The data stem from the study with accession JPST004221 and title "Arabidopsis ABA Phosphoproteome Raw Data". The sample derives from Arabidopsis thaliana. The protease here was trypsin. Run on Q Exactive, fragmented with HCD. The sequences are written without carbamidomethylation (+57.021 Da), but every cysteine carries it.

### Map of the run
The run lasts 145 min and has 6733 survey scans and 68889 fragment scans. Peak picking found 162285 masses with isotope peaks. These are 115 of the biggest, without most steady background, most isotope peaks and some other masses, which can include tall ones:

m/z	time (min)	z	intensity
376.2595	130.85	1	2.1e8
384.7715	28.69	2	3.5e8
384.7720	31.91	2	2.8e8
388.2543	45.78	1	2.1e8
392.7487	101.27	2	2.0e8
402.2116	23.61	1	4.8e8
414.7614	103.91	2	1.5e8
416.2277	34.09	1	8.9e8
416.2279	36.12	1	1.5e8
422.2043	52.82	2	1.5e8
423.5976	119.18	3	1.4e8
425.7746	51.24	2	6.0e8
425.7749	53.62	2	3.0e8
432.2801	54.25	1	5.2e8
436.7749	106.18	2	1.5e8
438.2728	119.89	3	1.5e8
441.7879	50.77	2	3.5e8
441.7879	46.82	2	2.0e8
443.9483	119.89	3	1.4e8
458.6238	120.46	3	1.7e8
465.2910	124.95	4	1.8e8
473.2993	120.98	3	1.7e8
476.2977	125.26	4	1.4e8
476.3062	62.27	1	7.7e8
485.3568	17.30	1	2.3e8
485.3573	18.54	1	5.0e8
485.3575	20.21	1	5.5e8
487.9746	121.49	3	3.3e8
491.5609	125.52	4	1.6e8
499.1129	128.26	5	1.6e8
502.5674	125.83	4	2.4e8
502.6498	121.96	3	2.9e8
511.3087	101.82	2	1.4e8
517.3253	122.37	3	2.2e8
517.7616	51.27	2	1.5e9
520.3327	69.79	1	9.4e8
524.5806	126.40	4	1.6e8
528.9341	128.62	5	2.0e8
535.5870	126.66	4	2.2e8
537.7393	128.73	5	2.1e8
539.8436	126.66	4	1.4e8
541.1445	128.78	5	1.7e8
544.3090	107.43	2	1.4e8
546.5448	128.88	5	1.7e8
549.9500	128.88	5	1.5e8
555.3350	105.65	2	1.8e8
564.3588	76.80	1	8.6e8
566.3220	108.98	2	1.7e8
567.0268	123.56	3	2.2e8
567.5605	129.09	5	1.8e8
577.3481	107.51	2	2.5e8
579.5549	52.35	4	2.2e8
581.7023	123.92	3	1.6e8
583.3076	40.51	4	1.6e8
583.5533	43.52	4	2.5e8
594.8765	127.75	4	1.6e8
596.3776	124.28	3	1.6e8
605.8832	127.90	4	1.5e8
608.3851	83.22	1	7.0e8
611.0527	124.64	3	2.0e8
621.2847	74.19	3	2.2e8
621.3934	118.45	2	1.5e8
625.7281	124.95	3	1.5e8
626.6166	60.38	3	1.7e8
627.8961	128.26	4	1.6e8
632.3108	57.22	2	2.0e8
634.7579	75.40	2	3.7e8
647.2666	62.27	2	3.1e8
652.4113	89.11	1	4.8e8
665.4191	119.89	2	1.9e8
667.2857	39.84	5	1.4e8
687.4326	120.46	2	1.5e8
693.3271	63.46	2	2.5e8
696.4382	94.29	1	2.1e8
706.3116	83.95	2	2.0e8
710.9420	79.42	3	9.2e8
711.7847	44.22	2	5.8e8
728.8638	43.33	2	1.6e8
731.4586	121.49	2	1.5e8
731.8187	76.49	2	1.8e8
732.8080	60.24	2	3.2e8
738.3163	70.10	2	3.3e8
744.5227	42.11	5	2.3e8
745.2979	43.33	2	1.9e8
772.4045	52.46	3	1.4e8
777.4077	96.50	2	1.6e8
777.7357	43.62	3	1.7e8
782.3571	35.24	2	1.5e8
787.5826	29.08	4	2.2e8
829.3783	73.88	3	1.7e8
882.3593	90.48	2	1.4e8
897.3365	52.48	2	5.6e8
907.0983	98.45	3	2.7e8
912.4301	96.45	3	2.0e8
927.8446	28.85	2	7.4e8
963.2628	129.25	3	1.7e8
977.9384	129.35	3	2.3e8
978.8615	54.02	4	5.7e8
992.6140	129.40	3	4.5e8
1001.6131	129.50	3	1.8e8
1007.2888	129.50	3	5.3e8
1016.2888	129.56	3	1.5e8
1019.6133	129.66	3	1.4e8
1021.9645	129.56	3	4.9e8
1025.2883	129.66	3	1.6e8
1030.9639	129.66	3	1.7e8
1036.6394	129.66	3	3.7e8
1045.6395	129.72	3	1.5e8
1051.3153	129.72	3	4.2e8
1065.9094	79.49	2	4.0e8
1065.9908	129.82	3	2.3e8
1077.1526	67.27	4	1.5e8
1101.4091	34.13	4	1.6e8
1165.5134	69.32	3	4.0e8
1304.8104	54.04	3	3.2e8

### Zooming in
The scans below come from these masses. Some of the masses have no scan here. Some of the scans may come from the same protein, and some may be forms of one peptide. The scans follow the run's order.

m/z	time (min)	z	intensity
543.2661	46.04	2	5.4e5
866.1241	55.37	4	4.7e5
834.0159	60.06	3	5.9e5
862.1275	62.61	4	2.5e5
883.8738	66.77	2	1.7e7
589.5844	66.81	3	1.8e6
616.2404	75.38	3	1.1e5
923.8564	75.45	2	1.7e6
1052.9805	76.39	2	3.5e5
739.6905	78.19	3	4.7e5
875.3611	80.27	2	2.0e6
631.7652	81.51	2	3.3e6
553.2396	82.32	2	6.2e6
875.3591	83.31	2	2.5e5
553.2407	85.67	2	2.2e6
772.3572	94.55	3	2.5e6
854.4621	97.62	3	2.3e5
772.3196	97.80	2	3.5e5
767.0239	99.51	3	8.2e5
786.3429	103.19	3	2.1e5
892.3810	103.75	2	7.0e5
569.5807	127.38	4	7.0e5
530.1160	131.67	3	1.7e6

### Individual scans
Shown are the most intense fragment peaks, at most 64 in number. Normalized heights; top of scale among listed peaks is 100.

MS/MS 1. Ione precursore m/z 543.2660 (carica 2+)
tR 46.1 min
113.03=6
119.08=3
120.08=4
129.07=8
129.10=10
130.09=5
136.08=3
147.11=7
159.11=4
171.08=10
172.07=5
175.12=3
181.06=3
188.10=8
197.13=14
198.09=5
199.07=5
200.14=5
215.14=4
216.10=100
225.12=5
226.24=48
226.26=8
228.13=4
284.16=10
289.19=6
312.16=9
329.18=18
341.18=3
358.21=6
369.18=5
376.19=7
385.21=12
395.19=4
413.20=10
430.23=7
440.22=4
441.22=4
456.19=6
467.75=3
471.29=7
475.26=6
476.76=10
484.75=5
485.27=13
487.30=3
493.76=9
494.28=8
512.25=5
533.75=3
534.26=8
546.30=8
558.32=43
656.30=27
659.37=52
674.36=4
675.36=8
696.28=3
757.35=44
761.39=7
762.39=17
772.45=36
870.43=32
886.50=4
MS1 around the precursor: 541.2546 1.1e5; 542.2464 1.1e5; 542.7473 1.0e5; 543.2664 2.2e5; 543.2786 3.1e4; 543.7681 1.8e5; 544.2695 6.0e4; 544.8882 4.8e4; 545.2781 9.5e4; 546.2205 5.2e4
Fragment assignments: y1 147.11, y3 289.19, y4 456.19, y6 656.30, y7 757.35, y8 870.43, b2 216.10, b3 329.18, b4 430.23, y1-H2O 129.10, y1-NH3 130.09, y2-H2O 200.14, y4-H3PO4 358.21, y5-H3PO4 471.29, y6-H3PO4 558.32, y7-H3PO4 659.37, y8-H3PO4 772.45, y9-H3PO4 886.50, b2-H2O 198.09, b2-NH3 199.07, b3-NH3 312.16, b4-NH3 413.20, a2 188.10, precursor-H3PO4++ 494.28, precursor-H2O++ 534.26, LT-H2O internal 197.13, LT internal 215.14, NL internal 228.13
Best hit: TNLTSLS[+79.9663]AAK (prob. 99%)
Protein: Regulator of Vps4 activity in the MVB pathway protein (ISTL1, F4HUX0)

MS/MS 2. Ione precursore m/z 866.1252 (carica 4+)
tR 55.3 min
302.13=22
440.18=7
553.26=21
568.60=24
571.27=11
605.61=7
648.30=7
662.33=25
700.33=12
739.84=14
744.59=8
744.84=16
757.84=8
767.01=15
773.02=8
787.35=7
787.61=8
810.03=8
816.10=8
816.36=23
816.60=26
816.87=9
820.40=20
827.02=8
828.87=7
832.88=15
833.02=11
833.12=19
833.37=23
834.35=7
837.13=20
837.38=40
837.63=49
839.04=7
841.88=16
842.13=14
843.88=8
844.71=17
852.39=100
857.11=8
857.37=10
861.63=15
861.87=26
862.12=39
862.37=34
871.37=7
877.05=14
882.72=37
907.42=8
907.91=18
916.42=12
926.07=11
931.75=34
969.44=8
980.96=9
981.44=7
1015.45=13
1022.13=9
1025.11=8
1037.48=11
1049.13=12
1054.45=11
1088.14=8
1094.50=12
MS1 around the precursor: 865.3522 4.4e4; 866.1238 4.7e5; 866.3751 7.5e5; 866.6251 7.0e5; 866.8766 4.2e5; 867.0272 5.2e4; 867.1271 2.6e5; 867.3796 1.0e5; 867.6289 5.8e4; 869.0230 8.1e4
Fragment assignments: y5 662.33, y12++ 739.84, y14++ 852.39, y14+++ 568.60, y15++ 916.42, y17++ 1037.48, y18++ 1094.50, y21+++ 844.71, y22+++ 882.72, y23+++ 931.75, y24+++ 969.44, y25+++ 1025.11, y27++++ 816.10, b3 302.13, y14-CH4SO++ 820.40, y14-NH3++ 843.88, y15-H2O++ 907.42, y15-NH3++ 907.91, b6-H3PO4 571.27, precursor-NH3++++ 861.87, y27++++ M+1 816.36, precursor-NH3++++ M+1 862.12, precursor-NH3++++ M+2 862.37
Best hit: AETSS[+79.9663]LFNSEQNNQQPQTHSSM[+15.9949]EKPQFDR (prob. 35%) or AETSSLFNS[+79.9663]EQNNQQPQTHSSM[+15.9949]EKPQFDR (prob. 30%) or AETS[+79.9663]SLFNSEQNNQQPQTHSSM[+15.9949]EKPQFDR (prob. 25%)
Localization is not certain.
Protein: Regulator of Vps4 activity in the MVB pathway protein (ISTL1, F4HUX0)

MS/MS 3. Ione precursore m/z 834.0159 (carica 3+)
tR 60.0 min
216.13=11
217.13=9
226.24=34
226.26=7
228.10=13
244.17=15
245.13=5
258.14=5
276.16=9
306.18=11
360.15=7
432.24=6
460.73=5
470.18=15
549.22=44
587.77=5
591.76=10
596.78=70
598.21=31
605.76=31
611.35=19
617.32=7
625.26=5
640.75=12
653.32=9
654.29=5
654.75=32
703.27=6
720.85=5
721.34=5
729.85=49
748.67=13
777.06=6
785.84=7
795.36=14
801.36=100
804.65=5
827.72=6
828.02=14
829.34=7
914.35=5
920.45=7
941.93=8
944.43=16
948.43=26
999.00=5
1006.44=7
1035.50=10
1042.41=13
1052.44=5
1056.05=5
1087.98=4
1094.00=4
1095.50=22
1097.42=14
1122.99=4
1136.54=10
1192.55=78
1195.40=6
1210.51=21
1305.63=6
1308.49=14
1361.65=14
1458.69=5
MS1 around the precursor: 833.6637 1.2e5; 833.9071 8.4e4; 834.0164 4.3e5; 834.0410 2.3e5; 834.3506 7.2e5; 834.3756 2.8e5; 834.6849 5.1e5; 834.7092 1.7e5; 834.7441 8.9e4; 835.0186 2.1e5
Fragment assignments: y2 276.16, y4 432.24, y6 617.32, y9 948.43, y10 1095.50, y11 1192.55, y11++ 596.78, y12 1305.63, y12++ 653.32, y17++ 941.93, y18++ 1006.44, y19++ 1087.98, b10 1195.40, b10++ 598.21, b11 1308.49, b11++ 654.75, b12++ 703.27, y2-H2O 258.14, y11-H2O++ 587.77, y20-NH3++ 1122.99, b3-H3PO4 228.10, b10-H3PO4 1097.42, b10-H3PO4++ 549.22, b11-H3PO4 1210.51, b11-H3PO4++ 605.76, b12-H3PO4++ 654.29, precursor-H3PO4+++ 801.36, precursor-H2O+++ 828.02, PF-CO internal 217.13, PF internal 245.13, PFD internal 360.15
Best hit: S[+79.9663]ASYEHTSHDLPFDSENAGVEK (prob. 45%) or SAS[+79.9663]YEHTSHDLPFDSENAGVEK (prob. 40%)
Localization is not certain.
Protein: Regulator of Vps4 activity in the MVB pathway protein (ISTL1, F4HUX0)

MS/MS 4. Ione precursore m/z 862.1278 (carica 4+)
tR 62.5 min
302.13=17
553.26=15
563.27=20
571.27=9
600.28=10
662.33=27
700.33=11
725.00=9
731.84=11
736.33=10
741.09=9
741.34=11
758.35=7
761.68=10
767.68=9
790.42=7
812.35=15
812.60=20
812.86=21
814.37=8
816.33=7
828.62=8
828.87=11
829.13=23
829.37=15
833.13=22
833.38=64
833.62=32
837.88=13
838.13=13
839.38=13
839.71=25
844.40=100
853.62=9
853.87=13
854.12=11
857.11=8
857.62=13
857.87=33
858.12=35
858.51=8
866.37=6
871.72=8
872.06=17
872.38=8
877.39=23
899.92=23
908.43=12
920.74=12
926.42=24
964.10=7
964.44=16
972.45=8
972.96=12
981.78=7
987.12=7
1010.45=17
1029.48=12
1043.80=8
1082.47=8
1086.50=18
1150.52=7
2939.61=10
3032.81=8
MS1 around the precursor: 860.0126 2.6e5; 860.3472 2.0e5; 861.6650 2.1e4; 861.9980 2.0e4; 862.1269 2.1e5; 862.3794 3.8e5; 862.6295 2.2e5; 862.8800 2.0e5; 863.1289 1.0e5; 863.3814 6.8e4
Fragment assignments: y5 662.33, y6 790.42, y12++ 731.84, y14++ 844.40, y14+++ 563.27, y15++ 908.43, y16++ 972.45, y17++ 1029.48, y18++ 1086.50, y19++ 1150.52, y21+++ 839.38, y22+++ 877.39, y23+++ 926.42, y24+++ 964.10, y27+++ 1082.47, b3 302.13, b7 816.33, y15-NH3++ 899.92, b6-H3PO4 571.27, precursor-H2O++++ 857.62, precursor-NH3++++ 857.87, y21+++ M+1 839.71, precursor-NH3++++ M+1 858.12, y24+++ M+1 964.44, y16++ M+1 972.96
Best hit: AETSS[+79.9663]LFNSEQNNQQPQTHSSMEKPQFDR (prob. 50%) or AETS[+79.9663]SLFNSEQNNQQPQTHSSMEKPQFDR (prob. 30%) or AETSSLFNS[+79.9663]EQNNQQPQTHSSMEKPQFDR (prob. 15%)
Localization is not certain.
Protein: Regulator of Vps4 activity in the MVB pathway protein (ISTL1, F4HUX0)

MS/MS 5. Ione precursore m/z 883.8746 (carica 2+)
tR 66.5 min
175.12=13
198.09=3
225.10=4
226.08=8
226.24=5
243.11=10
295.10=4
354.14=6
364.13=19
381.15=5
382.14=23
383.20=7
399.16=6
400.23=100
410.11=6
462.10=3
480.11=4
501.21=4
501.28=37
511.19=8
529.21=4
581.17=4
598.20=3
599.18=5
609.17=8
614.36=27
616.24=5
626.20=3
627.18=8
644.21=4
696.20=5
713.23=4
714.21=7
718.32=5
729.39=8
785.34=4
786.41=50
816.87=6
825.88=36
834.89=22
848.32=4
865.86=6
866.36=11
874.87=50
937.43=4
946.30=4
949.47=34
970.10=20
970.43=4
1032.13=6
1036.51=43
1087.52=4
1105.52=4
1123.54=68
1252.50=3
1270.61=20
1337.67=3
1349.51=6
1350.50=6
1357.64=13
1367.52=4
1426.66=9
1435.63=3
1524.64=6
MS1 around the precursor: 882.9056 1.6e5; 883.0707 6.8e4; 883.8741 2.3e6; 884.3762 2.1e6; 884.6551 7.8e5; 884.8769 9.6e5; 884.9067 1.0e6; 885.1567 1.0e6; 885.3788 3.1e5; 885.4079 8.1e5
Fragment assignments: y1 175.12, y3 400.23, y4 501.28, y5 614.36, y6 729.39, y7 786.41, y8 949.47, y9 1036.51, y10 1123.54, y11 1270.61, y12 1357.64, y13 1524.64, b2 243.11, b3 410.11, b5 644.21, b12 1367.52, y3-NH3 383.20, y10-H2O 1105.52, y13-H3PO4 1426.66, b2-H2O 225.10, b2-NH3 226.08, b4-H3PO4 399.16, b4-NH3 480.11, b5-H2O 626.20, b5-NH3 627.18, b6-H2O 713.23, b6-NH3 714.21, b12-H2O 1349.51, b12-NH3 1350.50, precursor-H3PO4++ 834.89, precursor-H2O++ 874.87
Best hit: QNS[+79.9663]SFSSYGDLTPQR (prob. 99%)
Protein: Regulator of Vps4 activity in the MVB pathway protein (ISTL1, F4HUX0)

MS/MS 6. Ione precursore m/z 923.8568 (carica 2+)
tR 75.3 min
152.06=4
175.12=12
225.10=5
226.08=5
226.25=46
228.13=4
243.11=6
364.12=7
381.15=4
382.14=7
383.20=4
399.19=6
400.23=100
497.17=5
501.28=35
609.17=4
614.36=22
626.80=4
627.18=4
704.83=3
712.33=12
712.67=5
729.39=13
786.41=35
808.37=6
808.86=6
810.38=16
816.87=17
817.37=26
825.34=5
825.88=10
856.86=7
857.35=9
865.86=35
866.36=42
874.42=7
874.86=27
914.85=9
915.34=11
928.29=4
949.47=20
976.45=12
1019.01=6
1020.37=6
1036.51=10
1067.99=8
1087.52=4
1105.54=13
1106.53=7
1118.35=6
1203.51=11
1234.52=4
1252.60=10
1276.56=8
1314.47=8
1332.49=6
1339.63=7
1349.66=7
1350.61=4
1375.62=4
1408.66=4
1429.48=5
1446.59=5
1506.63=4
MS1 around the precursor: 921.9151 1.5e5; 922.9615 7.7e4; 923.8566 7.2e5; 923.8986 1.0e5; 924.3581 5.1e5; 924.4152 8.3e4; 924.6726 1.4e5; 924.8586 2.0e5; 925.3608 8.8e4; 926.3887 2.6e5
Compared with scan 5, the neutral mass is about 79.96 Da heavier. The peaks in common include scan 5's y1, y3, y4, y5, y6, y7, y8 and y9. Moved by the same mass: scan 5's y10 to 1203.51.
Fragment assignments: y1 175.12, y3 400.23, y4 501.28, y5 614.36, y6 729.39, y7 786.41, y8 949.47, y9 1036.51, y10 1203.51, b2 243.11, y3-NH3 383.20, y10-H3PO4 1105.54, y11-H3PO4 1252.60, y11-H3PO4++ 626.80, y12-H3PO4 1339.63, y13-H3PO4 1506.63, b2-H2O 225.10, b2-NH3 226.08, b5-NH3 627.18, b12-H2O 1429.48, precursor-H2O++ 914.85, precursor-NH3++ 915.34
Best hit: QNS[+79.9663]SFS[+79.9663]SYGDLTPQR (prob. 95%)
Protein: Regulator of Vps4 activity in the MVB pathway protein (ISTL1, F4HUX0)

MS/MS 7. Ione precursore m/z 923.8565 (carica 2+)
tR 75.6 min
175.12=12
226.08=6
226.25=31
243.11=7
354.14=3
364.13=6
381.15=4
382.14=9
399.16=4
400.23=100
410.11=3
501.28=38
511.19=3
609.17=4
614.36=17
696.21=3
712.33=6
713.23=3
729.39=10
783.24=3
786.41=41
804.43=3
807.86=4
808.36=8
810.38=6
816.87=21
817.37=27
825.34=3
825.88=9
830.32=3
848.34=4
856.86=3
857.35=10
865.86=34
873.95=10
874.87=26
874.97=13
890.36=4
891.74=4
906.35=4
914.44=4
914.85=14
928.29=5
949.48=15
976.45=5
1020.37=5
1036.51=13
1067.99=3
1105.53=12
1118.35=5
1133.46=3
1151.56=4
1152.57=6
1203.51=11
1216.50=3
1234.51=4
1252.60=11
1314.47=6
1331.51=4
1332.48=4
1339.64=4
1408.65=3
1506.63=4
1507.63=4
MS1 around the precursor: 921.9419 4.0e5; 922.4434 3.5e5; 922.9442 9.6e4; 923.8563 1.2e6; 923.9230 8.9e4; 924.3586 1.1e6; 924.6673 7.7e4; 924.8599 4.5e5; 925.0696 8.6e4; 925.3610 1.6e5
The same precursor as scan 6 and at about the same time. The peaks in common include scan 6's y3, y4, y5, y6, y7, y8, y9 and y10.
Fragment assignments: y1 175.12, y3 400.23, y4 501.28, y5 614.36, y6 729.39, y7 786.41, y8 949.48, y9 1036.51, y10 1203.51, b2 243.11, b3 410.11, y10-H3PO4 1105.53, y11-H3PO4 1252.60, y12-H3PO4 1339.64, y13-H3PO4 1506.63, b2-NH3 226.08, b4-H3PO4 399.16, b6-H3PO4 713.23, precursor-H3PO4++ 874.87, precursor-H2O++ 914.85, y13-H3PO4 M+1 1507.63
Best hit: QNS[+79.9663]SFS[+79.9663]SYGDLTPQR (prob. 98%)
Protein: Regulator of Vps4 activity in the MVB pathway protein (ISTL1, F4HUX0)

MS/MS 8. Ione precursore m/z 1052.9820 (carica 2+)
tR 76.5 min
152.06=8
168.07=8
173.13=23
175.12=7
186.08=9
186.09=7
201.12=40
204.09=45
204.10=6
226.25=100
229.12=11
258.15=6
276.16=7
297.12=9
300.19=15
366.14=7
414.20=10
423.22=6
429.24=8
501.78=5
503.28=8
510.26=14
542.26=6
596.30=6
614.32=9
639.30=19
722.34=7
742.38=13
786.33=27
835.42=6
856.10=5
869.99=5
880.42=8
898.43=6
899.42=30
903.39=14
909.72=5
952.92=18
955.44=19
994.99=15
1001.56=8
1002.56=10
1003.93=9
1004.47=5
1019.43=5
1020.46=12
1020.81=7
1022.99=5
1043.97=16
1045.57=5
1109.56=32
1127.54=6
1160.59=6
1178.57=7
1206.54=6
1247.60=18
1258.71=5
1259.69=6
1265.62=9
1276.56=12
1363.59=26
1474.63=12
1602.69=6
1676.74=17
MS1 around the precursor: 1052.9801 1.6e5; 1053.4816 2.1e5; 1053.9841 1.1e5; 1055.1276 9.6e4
Fragment assignments: y2 276.16, y3 423.22, y4 510.26, y5 639.30, y6 786.33, y7 899.42, y9 1109.56, y10 1276.56, y11 1363.59, y14 1676.74, y15++ 903.39, y16++ 952.92, b2 201.12, b3 300.19, b4 429.24, b6 614.32, b7 742.38, b11 1206.54, y2-H2O 258.15, y6-CH4SO 722.34, y7-CH4SO 835.42, y10-H3PO4 1178.57, y11-H3PO4 1265.62, y12-NH3 1474.63, y13-NH3 1602.69, b6-H2O 596.30, b9-H3PO4 898.43, a2 173.13, precursor-H2O++ 1043.97, GQ internal 186.09, VE internal 229.12, VEGQ internal 414.20
Best hit: TVVEGQQSS[+79.9663]PILM[+15.9949]ESFEK (prob. 98%)
Protein: Regulator of Vps4 activity in the MVB pathway protein (ISTL1, F4HUX0)

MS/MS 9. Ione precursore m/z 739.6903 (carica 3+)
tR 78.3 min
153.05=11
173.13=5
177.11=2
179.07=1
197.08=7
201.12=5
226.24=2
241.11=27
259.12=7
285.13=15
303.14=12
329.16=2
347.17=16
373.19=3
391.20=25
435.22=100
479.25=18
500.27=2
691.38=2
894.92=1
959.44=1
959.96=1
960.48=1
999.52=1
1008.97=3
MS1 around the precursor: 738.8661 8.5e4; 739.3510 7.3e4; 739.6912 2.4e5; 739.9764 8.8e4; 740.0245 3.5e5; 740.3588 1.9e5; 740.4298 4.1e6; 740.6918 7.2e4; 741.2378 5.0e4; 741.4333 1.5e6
Fragment assignments: y15++ 894.92, y16++ 959.44, y17++ 1008.97, b2 201.12, y17-H3PO4++ 959.96, a2 173.13
Best hit: TVVEGQQSS[+79.9663]PILMESFEKK (prob. 30%) or TVVEGQQSSPILMES[+79.9663]FEKK (prob. 20%) or TVVEGQQS[+79.9663]SPILMESFEKK (prob. 10%)
Localization is not certain.
Protein: Regulator of Vps4 activity in the MVB pathway protein (ISTL1, F4HUX0), if the peptide is right

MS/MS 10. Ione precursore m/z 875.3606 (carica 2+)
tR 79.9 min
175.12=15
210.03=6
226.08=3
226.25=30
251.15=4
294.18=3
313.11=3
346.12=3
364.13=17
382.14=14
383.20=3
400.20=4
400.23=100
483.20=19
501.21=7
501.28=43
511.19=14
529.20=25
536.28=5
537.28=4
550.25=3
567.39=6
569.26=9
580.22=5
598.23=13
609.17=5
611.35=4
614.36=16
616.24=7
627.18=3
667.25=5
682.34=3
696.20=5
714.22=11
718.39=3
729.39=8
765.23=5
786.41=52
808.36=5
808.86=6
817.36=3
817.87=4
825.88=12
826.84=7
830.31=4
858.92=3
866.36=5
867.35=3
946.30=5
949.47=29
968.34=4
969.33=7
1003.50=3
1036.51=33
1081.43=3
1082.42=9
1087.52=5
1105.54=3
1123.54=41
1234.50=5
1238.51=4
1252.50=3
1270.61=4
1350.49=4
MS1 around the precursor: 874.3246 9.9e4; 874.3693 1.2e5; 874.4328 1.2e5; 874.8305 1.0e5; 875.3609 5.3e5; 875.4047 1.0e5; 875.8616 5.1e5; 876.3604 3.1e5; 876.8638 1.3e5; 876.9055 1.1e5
Compared with scan 5, this peptide measures about 17.03 Da lighter. Shared peaks include that scan's y4, y5, y6, y7, y8, y9, y10 and y11. Shifted by that mass: that scan's b2 to 226.08, b5 to 627.18, b12 to 1350.49.
Fragment assignments: y1 175.12, y3 400.23, y4 501.28, y5 614.36, y6 729.39, y7 786.41, y8 949.47, y9 1036.51, y10 1123.54, y11 1270.61, b2 226.08, b3 313.11, b5 627.18, b6 714.22, b12 1350.49, y3-NH3 383.20, b4-H3PO4 382.14, b5-H3PO4 529.20, b5-H2O 609.17, b6-H3PO4 616.24, b6-H2O 696.20, b8-H2O 946.30, b12-H3PO4 1252.50, precursor-H2O++ 866.36
Best hit: [-17.0265]-QNSS[+79.9663]FSSYGDLTPQR (prob. 90%) or [-17.0265]-QNS[+79.9663]SFSSYGDLTPQR (prob. 5%)
Localization is not certain.
Protein: Regulator of Vps4 activity in the MVB pathway protein (ISTL1, F4HUX0)

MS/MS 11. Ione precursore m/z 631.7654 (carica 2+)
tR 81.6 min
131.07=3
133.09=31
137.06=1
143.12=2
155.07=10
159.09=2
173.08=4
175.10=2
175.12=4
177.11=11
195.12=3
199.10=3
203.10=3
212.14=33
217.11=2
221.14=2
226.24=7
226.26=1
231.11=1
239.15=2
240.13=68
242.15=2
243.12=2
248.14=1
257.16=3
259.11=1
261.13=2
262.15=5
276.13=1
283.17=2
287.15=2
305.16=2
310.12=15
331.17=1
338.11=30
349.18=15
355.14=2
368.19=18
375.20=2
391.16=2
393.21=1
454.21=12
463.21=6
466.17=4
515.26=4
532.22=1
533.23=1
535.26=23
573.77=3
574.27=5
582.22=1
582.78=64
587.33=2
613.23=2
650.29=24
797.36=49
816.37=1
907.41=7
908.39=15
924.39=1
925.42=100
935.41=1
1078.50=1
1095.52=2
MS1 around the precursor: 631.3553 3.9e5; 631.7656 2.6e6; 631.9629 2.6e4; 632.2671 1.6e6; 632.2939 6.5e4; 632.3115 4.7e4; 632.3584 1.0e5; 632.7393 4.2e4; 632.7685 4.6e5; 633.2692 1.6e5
Fragment assignments: y1 175.12, y2 262.15, y3 349.18, y4 535.26, y5 650.29, y6 797.36, y7 925.42, y7++ 463.21, y9 1095.52, b3 338.11, b4 466.17, b5 613.23, y3-H2O 331.17, y7-H2O 907.41, y7-NH3 908.39, y7-H2O++ 454.21, y9-NH3 1078.50, b3-H3PO4 240.13, b4-H3PO4 368.19, b5-H3PO4 515.26, b7-H3PO4 816.37, a3 310.12, precursor-H3PO4++ 582.78, IQ internal 242.15, QF-CO internal 248.14, QF internal 276.13, QFD internal 391.16, imm W 159.09
Best hit: S[+79.9663]GIQFDWSSR (prob. 99%)
Protein: Cold-responsive protein kinase 1 (CRPK1, Q93YN1)

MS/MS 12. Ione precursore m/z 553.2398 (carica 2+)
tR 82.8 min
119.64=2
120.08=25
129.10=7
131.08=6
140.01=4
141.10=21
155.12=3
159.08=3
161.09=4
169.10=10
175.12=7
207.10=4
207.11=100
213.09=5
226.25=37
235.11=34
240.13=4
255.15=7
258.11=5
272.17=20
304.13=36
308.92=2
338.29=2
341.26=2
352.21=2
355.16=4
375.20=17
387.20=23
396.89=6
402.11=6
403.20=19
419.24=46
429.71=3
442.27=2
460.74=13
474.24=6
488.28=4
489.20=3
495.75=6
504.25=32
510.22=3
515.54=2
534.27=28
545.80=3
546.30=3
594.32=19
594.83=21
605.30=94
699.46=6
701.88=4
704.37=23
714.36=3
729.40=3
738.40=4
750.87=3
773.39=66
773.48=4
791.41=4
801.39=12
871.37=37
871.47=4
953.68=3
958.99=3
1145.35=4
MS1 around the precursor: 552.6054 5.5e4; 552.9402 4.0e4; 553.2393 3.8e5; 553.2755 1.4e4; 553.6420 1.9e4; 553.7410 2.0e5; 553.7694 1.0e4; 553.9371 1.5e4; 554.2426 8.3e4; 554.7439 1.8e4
Fragment assignments: y1 175.12, y2 272.17, y3 419.24, y4 534.27, y5 605.30, y6 704.37, y7 871.37, b2 235.11, b3 402.11, y2-NH3 255.15, y7-H3PO4 773.39, y7-H3PO4++ 387.20, y8-H3PO4++ 460.74, b3-H3PO4 304.13, b4-H3PO4 403.20, b5-H3PO4 474.24, a2 207.11, precursor-H3PO4++ 504.25, imm F 120.08
Best hit: SFS[+79.9663]VADFPR (prob. 99%)
Protein: Protein OXIDATIVE STRESS 3 LIKE 1 (O3L1, Q9C593)

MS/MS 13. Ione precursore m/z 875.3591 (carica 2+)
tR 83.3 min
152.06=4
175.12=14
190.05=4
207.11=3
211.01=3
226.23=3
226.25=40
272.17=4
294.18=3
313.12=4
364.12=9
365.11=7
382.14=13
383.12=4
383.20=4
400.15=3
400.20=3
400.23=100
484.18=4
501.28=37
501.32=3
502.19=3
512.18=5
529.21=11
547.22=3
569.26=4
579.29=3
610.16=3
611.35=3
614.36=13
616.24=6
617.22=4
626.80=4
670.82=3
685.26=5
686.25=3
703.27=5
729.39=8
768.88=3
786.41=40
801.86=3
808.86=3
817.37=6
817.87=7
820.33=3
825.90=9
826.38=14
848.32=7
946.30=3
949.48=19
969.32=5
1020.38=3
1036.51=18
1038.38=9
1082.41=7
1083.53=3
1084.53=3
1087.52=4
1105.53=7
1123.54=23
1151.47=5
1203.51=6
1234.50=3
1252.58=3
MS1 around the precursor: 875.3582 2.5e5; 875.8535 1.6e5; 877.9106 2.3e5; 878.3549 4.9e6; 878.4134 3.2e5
Same precursor as scan 10, but 3 min later. A modification may sit on another residue here, which would move the fragments between the two sites. The peaks in common include scan 10's y1, y3, y4, y5, y6, y7, y8 and y9.
Fragment assignments: y1 175.12, y3 400.23, y4 501.28, y5 614.36, y6 729.39, y7 786.41, y8 949.48, y9 1036.51, y10 1203.51, b3 313.12, b4 400.15, b5 547.22, y3-NH3 383.20, y10-H3PO4 1105.53, y11-H3PO4++ 626.80, b4-H2O 382.14, b4-NH3 383.12, b5-H2O 529.21, b6-H3PO4 616.24, b7-H3PO4 703.27, b8-H2O 946.30, b10-H3PO4 1038.38, b11-H3PO4 1151.47, precursor-H3PO4++ 826.38
Best hit: [-17.0265]-QNSSFS[+79.9663]SYGDLTPQR (prob. 95%)
Protein: Regulator of Vps4 activity in the MVB pathway protein (ISTL1, F4HUX0)

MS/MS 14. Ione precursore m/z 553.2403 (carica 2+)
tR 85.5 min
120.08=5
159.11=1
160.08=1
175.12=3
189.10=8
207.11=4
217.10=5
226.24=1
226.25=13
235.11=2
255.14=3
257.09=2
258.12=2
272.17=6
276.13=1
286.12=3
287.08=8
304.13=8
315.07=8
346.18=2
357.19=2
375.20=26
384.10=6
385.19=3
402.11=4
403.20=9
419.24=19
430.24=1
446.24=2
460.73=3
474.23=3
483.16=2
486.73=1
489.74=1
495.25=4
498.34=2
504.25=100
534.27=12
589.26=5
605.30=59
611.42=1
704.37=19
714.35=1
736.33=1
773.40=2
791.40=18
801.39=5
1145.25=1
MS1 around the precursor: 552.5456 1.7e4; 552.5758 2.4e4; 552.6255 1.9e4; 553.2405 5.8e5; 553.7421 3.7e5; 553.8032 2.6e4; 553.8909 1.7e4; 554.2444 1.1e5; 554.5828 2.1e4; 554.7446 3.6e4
The same precursor as scan 12, but 3 min later. A modification may sit on another residue here, which would move the fragments between the two sites. The peaks in common include that scan's b3, y1, y2, y3, y4, y5 and y6.
Fragment assignments: y1 175.12, y2 272.17, y3 419.24, y4 534.27, y5 605.30, y6 704.37, y7 791.40, b2 315.07, b3 402.11, y2-NH3 255.14, y7-H2O 773.40, y8-H2O++ 460.73, b2-H3PO4 217.10, b3-H3PO4 304.13, b3-H2O 384.10, b4-H3PO4 403.20, b4-H2O 483.16, b5-H3PO4 474.23, b6-H3PO4 589.26, b7-H3PO4 736.33, a2 287.08, precursor-H3PO4++ 504.25, FS-CO internal 207.11, FS internal 235.11, imm F 120.08
Best hit: S[+79.9663]FSVADFPR (prob. 99%)
Protein: Protein OXIDATIVE STRESS 3 LIKE 1 (O3L1, Q9C593)

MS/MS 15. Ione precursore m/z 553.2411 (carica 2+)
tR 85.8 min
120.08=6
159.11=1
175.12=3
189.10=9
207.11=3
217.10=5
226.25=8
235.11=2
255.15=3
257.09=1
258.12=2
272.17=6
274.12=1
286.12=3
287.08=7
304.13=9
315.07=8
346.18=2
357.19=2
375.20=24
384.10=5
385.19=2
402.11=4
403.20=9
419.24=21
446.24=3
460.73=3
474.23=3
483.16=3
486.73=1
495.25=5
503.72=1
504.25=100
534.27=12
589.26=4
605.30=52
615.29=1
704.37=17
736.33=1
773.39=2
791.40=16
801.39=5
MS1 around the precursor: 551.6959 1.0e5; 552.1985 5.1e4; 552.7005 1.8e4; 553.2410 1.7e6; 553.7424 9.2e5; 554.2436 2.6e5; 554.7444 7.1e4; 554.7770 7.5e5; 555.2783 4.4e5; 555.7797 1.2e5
Same precursor as scan 14 and at about the same time. The peaks in common include scan 14's b3, y1, y2, y3, y4, y5, y6 and y7.
Fragment assignments: y1 175.12, y2 272.17, y3 419.24, y4 534.27, y5 605.30, y6 704.37, y7 791.40, b2 315.07, b3 402.11, y2-NH3 255.15, y7-H2O 773.39, y8-H2O++ 460.73, b2-H3PO4 217.10, b3-H3PO4 304.13, b3-H2O 384.10, b4-H3PO4 403.20, b4-H2O 483.16, b5-H3PO4 474.23, b6-H3PO4 589.26, b7-H3PO4 736.33, a2 287.08, precursor-H3PO4++ 504.25, FS-CO internal 207.11, FS internal 235.11, imm F 120.08
Best hit: S[+79.9663]FSVADFPR (prob. 99%)
Protein: Protein OXIDATIVE STRESS 3 LIKE 1 (O3L1, Q9C593)

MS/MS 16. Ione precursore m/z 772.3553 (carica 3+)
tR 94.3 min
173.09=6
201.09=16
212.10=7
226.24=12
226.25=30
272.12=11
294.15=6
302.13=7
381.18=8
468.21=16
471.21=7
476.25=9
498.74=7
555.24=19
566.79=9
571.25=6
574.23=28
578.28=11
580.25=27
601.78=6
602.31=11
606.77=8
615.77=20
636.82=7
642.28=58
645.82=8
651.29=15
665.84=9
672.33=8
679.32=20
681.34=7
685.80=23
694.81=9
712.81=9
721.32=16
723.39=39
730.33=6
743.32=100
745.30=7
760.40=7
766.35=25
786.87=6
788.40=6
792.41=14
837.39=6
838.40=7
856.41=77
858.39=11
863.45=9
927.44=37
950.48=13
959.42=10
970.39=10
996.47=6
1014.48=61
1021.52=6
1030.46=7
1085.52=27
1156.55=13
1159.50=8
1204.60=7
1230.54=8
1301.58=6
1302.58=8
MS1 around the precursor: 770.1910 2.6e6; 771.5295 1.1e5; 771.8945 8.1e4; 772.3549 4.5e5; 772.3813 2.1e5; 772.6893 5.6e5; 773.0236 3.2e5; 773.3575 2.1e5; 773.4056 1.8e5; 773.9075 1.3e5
Fragment assignments: y2 294.15, y3 381.18, y4 468.21, y5 555.24, y6 642.28, y7 743.32, y8 856.41, y9 927.44, y10 1014.48, y11 1085.52, y12 1156.55, b8 959.42, b9 1030.46, b10 1159.50, b10++ 580.25, b11 1230.54, b11++ 615.77, b12 1301.58, b12++ 651.29, b13++ 694.81, b14++ 730.33, b15++ 786.87, b16++ 837.39, y6-CH4SO 578.28, y7-CH4SO 679.32, y8-CH4SO 792.41, y8-H2O 838.40, y9-CH4SO 863.45, y10-CH4SO 950.48, y10-H2O 996.47, y10-H2O++ 498.74, y11-CH4SO 1021.52, b7-H3PO4 760.40, b8-H2O++ 471.21, b10-H2O++ 571.25, b11-H3PO4++ 566.79, b11-H2O++ 606.77, b12-H3PO4++ 602.31, b13-H3PO4++ 645.82, b13-H2O++ 685.80, b14-H3PO4++ 681.34, b14-H2O++ 721.32, b16-H3PO4++ 788.40, precursor-H2O+++ 766.35, TA internal 173.09, AE internal 201.09, AEA internal 272.12, TAE internal 302.13, FTNL internal 476.25, b12 M+1 1302.58
Best hit: S[+79.9663]KSFTNLTAEAASALTSSSSM[+15.9949]K (prob. 50%) or SKS[+79.9663]FTNLTAEAASALTSSSSM[+15.9949]K (prob. 40%) or SKSFT[+79.9663]NLTAEAASALTSSSSM[+15.9949]K (prob. 10%)
Localization is not certain.
Protein: Protein OXIDATIVE STRESS 3 LIKE 1 (O3L1, Q9C593)

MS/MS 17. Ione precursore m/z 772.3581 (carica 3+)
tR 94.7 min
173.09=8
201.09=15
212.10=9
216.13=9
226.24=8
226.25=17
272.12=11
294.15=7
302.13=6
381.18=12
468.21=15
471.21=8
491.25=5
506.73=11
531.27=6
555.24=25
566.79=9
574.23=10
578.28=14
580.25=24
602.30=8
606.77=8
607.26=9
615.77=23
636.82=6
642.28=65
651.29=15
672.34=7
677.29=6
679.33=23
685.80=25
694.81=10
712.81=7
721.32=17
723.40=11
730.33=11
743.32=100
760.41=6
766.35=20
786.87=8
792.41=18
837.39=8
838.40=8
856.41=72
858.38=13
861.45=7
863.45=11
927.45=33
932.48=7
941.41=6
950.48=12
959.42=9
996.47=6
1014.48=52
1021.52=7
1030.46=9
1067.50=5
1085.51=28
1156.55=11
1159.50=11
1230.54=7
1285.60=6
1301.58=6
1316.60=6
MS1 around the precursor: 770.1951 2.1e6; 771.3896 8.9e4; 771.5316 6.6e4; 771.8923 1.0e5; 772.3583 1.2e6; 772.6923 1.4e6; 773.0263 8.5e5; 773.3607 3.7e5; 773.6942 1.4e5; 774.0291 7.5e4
Fragment assignments: y2 294.15, y3 381.18, y4 468.21, y5 555.24, y6 642.28, y7 743.32, y8 856.41, y9 927.45, y10 1014.48, y11 1085.51, y12 1156.55, y13 1285.60, b2 216.13, b7 858.38, b8 959.42, b9 1030.46, b10 1159.50, b10++ 580.25, b11 1230.54, b11++ 615.77, b12 1301.58, b12++ 651.29, b13++ 694.81, b14++ 730.33, b15++ 786.87, b16++ 837.39, y5-CH4SO 491.25, y6-CH4SO 578.28, y7-CH4SO 679.33, y8-CH4SO 792.41, y8-H2O 838.40, y9-CH4SO 863.45, y10-CH4SO 950.48, y10-H2O 996.47, y11-CH4SO 1021.52, y11-H2O 1067.50, b8-H3PO4 861.45, b8-H2O 941.41, b8-H2O++ 471.21, b9-H3PO4 932.48, b9-H2O++ 506.73, b10-H3PO4++ 531.27, b11-H3PO4++ 566.79, b11-H2O++ 606.77, b11-NH3++ 607.26, b12-H3PO4++ 602.30, b13-H2O++ 685.80, b14-H2O++ 721.32, precursor-H2O+++ 766.35, TA internal 173.09, AE internal 201.09, AEA internal 272.12, TAE internal 302.13
Best hit: SKS[+79.9663]FTNLTAEAASALTSSSSM[+15.9949]K (prob. 65%) or SKSFT[+79.9663]NLTAEAASALTSSSSM[+15.9949]K (prob. 30%)
Localization is not certain.
Protein: Protein OXIDATIVE STRESS 3 LIKE 1 (O3L1, Q9C593)

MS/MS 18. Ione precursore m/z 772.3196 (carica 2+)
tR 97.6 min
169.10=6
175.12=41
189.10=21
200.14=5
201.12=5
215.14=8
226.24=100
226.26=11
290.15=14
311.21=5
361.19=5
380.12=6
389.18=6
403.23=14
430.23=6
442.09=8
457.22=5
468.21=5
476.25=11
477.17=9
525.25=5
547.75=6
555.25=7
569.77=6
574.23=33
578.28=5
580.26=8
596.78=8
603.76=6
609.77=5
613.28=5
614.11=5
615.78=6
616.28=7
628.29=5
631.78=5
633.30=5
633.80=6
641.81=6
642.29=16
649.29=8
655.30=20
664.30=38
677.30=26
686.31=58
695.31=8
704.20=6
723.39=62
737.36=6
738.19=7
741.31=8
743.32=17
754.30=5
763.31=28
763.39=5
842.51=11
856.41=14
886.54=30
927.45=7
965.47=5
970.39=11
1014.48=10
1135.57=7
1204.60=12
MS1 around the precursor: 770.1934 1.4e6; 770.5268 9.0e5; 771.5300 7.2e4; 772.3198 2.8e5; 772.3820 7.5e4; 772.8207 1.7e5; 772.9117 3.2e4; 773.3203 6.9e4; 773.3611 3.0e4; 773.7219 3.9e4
Fragment assignments: no ion series assigned
Best hit: no reliable match

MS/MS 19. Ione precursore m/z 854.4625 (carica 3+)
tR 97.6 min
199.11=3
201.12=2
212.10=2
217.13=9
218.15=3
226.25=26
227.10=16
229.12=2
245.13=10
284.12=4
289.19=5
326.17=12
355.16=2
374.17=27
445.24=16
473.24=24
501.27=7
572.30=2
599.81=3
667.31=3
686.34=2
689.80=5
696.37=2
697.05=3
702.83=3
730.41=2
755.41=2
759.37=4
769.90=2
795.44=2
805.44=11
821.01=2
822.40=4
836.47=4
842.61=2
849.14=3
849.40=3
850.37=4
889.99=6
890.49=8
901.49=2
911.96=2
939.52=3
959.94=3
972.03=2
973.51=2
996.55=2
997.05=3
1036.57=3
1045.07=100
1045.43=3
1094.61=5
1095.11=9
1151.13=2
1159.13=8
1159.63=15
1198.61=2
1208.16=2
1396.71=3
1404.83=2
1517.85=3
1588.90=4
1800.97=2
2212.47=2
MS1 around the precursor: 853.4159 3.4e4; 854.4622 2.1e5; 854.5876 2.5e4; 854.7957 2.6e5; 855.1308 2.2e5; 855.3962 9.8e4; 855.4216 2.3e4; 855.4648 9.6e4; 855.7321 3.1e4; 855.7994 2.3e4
Fragment assignments: y2 218.15, y3 289.19, y5 501.27, y6 572.30, y7 686.34, y10 973.51, y13 1198.61, y13++ 599.81, y15 1396.71, y18++ 889.99, y19++ 939.52, y20++ 996.55, y21++ 1045.07, y22++ 1094.61, y23++ 1159.13, y24+++ 805.44, b2 245.13, b3 374.17, b4 473.24, b14 1517.85, b15 1588.90, b24++ 1208.16, y2-NH3 201.12, y21-NH3++ 1036.57, b6-NH3 667.31, b16-H2O++ 836.47, a2 217.13, a4 445.24, PT internal 199.11, PN internal 212.10, PE internal 227.10, EV internal 229.12, APD internal 284.12, PEV internal 326.17, APDA internal 355.16, y18++ M+1 890.49, y20++ M+1 997.05, y22++ M+1 1095.11, y23++ M+1 1159.63
Best hit: FPEVPNVLLRPTPGATSVNAPDAAK (prob. 99%)
Protein: Regulator of Vps4 activity in the MVB pathway protein (ISTL1, F4HUX0)

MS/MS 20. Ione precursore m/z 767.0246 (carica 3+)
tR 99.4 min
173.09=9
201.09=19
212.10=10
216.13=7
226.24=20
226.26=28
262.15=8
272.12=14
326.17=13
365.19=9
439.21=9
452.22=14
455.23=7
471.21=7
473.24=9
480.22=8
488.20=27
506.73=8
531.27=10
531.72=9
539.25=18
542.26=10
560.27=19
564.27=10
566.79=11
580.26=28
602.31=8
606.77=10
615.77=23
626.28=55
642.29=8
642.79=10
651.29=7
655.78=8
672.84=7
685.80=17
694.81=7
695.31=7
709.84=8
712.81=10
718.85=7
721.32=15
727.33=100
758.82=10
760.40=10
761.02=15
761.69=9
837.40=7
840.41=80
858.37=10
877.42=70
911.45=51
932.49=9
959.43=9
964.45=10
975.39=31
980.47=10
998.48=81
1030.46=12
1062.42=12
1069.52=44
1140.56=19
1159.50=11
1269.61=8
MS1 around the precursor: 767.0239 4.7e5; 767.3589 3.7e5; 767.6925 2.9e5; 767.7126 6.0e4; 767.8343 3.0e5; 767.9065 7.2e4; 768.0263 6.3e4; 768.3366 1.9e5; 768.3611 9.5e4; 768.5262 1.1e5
Fragment assignments: y3 365.19, y4 452.22, y5 539.25, y6 626.28, y7 727.33, y8 840.41, y9 911.45, y10 998.48, y11 1069.52, y12 1140.56, y13 1269.61, y20+++ 695.31, b2 216.13, b7 858.37, b8 959.43, b8++ 480.22, b9 1030.46, b10 1159.50, b10++ 580.26, b11++ 615.77, b12++ 651.29, b13++ 694.81, b16++ 837.40, y10-H2O 980.47, b7-H3PO4 760.40, b8-H2O++ 471.21, b9-H3PO4 932.49, b9-H2O++ 506.73, b10-H3PO4++ 531.27, b11-H3PO4++ 566.79, b11-H2O++ 606.77, b12-H3PO4++ 602.31, b12-H2O++ 642.29, b12-NH3++ 642.79, b13-H2O++ 685.80, b14-H2O++ 721.32, precursor-H2O+++ 761.02, TA internal 173.09, AE internal 201.09, AEA internal 272.12
Best hit: SKS[+79.9663]FTNLTAEAASALTSSSSMK (prob. 60%) or SKSFT[+79.9663]NLTAEAASALTSSSSMK (prob. 30%) or S[+79.9663]KSFTNLTAEAASALTSSSSMK (prob. 10%)
Localization is not certain.
Protein: Protein OXIDATIVE STRESS 3 LIKE 1 (O3L1, Q9C593)

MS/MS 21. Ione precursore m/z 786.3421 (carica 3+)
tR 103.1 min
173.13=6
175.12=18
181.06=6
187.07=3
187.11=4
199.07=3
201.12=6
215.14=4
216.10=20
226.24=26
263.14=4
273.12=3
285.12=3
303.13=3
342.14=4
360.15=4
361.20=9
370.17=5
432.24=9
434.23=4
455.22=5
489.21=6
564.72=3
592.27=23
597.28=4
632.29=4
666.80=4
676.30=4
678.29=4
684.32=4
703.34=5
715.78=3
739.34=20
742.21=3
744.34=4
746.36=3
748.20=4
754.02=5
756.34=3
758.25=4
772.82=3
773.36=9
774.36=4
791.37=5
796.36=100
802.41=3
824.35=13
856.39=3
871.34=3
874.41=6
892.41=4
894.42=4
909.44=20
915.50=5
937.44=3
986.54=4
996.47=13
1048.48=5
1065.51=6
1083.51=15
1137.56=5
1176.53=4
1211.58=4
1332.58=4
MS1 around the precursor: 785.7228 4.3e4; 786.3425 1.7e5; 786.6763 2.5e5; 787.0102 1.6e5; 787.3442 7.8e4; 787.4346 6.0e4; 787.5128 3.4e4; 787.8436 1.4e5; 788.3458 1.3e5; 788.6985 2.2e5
Fragment assignments: y1 175.12, y2 361.20, y3 432.24, y4 592.27, y5 739.34, y5++ 370.17, y6 796.36, y7 909.44, y7++ 455.22, y8 996.47, y9 1083.51, b2 216.10, b3 273.12, b4 360.15, b7 678.29, b8 791.37, b9 892.41, y10-H2O++ 597.28, y12-H3PO4++ 684.32, b2-NH3 199.07, b4-H2O 342.14, b5-H2O 489.21, b8-H2O 773.36, b9-H2O 874.41, b11-H3PO4 1048.48, b12-H3PO4 1176.53, SL-CO internal 173.13, SL internal 201.12, LT internal 215.14, SQS-H2O internal 285.12, SQS internal 303.13
Best hit: SQGSFGNLTS[+79.9663]SQSSLGFCAWR (prob. 50%) or SQGSFGNLTSS[+79.9663]QSSLGFCAWR (prob. 45%)
Localization is not certain.
Protein: Protein OXIDATIVE STRESS 3 LIKE 1 (O3L1, Q9C593)

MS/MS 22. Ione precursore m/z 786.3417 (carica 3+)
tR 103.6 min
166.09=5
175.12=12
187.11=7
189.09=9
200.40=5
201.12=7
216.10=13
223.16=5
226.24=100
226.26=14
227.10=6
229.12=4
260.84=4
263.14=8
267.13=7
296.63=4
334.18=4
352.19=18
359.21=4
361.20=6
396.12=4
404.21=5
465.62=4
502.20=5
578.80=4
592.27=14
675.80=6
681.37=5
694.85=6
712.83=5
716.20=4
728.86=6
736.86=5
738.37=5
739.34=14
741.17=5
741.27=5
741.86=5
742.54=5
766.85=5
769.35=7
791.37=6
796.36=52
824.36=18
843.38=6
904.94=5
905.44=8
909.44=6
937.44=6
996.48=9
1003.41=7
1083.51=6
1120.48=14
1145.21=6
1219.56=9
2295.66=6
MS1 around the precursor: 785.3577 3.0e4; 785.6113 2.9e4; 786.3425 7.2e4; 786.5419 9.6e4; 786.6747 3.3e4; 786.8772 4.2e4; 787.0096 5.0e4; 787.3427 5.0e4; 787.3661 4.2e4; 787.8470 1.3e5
Fragment assignments: y1 175.12, y2 361.20, y4 592.27, y4++ 296.63, y5 739.34, y6 796.36, y7 909.44, y8 996.48, y9 1083.51, b2 216.10, b8 791.37
Best hit: SQGSFGNLTSS[+79.9663]QSSLGFCAWR (prob. 40%) or SQGSFGNLTS[+79.9663]SQSSLGFCAWR (prob. 35%) or SQGSFGNLT[+79.9663]SSQSSLGFCAWR (prob. 15%)
Localization is not certain.
Protein: Protein OXIDATIVE STRESS 3 LIKE 1 (O3L1, Q9C593)

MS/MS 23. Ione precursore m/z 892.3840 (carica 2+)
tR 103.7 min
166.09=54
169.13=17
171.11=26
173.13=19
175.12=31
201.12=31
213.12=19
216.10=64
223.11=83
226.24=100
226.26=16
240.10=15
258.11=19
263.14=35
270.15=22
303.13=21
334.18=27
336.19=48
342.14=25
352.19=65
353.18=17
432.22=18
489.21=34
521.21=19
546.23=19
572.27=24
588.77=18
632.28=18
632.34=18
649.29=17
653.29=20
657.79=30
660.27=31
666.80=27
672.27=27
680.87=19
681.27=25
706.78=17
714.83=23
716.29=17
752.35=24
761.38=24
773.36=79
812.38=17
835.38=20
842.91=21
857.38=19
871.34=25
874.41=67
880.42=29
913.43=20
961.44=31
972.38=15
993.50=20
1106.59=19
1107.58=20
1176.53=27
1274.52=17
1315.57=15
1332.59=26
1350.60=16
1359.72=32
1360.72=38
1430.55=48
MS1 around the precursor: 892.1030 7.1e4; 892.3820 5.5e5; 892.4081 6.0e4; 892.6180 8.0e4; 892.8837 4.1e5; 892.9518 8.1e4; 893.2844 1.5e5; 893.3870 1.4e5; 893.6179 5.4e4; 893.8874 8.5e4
Fragment assignments: y1 166.09, y2 223.11, y3 336.19, y8 812.38, y9 913.43, b2 216.10, b8 871.34, b9 972.38, b12 1274.52, b4-H3PO4 342.14, b5-H3PO4 489.21, b6-H3PO4 546.23, b7-H3PO4 660.27, b8-H3PO4 773.36, b9-H3PO4 874.41, b10-H3PO4 961.44, b12-H3PO4 1176.53, b14-H3PO4 1350.60, b14-H2O 1430.55, SSQ internal 303.13
Best hit: SQGS[+79.9663]FGNLTSSQSSLGF (prob. 85%) or S[+79.9663]QGSFGNLTSSQSSLGF (prob. 10%)
Localization is not certain.
Protein: Protein OXIDATIVE STRESS 3 LIKE 1 (O3L1, Q9C593)

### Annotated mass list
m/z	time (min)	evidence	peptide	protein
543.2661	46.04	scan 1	TNLTSLS[+79.9663]AAK	ISTL1
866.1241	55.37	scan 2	AETSS[+79.9663]LFNSEQNNQQPQTHSSM[+15.9949]EKPQFDR (site uncertain)	ISTL1
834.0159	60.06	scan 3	S[+79.9663]ASYEHTSHDLPFDSENAGVEK (site uncertain)	ISTL1
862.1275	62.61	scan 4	AETSS[+79.9663]LFNSEQNNQQPQTHSSMEKPQFDR (site uncertain)	ISTL1
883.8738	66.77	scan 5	QNS[+79.9663]SFSSYGDLTPQR	ISTL1
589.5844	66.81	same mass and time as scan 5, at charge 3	QNS[+79.9663]SFSSYGDLTPQR	ISTL1
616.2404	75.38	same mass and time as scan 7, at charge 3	QNS[+79.9663]SFS[+79.9663]SYGDLTPQR	ISTL1
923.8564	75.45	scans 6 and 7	QNS[+79.9663]SFS[+79.9663]SYGDLTPQR	ISTL1
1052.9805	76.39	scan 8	TVVEGQQSS[+79.9663]PILM[+15.9949]ESFEK	ISTL1
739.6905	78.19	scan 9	TVVEGQQSS[+79.9663]PILMESFEKK (only a guess)	ISTL1, if the peptide is right
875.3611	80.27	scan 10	[-17.0265]-QNSS[+79.9663]FSSYGDLTPQR (site uncertain)	ISTL1
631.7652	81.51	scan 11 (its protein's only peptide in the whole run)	S[+79.9663]GIQFDWSSR	CRPK1 (rests on one peptide)
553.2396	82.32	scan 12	SFS[+79.9663]VADFPR	O3L1
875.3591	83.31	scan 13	[-17.0265]-QNSSFS[+79.9663]SYGDLTPQR	ISTL1
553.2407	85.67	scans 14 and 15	S[+79.9663]FSVADFPR	O3L1
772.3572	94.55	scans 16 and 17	SKS[+79.9663]FTNLTAEAASALTSSSSM[+15.9949]K (site uncertain)	O3L1
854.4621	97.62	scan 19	FPEVPNVLLRPTPGATSVNAPDAAK	ISTL1
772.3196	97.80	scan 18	not assigned	-
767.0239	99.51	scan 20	SKS[+79.9663]FTNLTAEAASALTSSSSMK (site uncertain)	O3L1
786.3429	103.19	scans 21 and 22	SQGSFGNLTS[+79.9663]SQSSLGFCAWR (site uncertain)	O3L1
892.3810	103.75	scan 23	SQGS[+79.9663]FGNLTSSQSSLGF (site uncertain)	O3L1
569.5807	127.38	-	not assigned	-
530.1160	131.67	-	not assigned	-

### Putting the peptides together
- Scans 1, 2, 3, 4, 5, 6, 7, 8, 10, 13 and 19: 6 peptides of Regulator of Vps4 activity in the MVB pathway protein (ISTL1, F4HUX0). These scans cover residues 252-261, 275-321, 336-353 and 468-511 of its 649 residues. Scan 9 may belong here too.
- Scans 12, 14, 15, 16, 17, 20, 21, 22 and 23: 4 peptides of Protein OXIDATIVE STRESS 3 LIKE 1 (O3L1, Q9C593). These scans cover residues 99-120 and 221-250 of its 264 residues.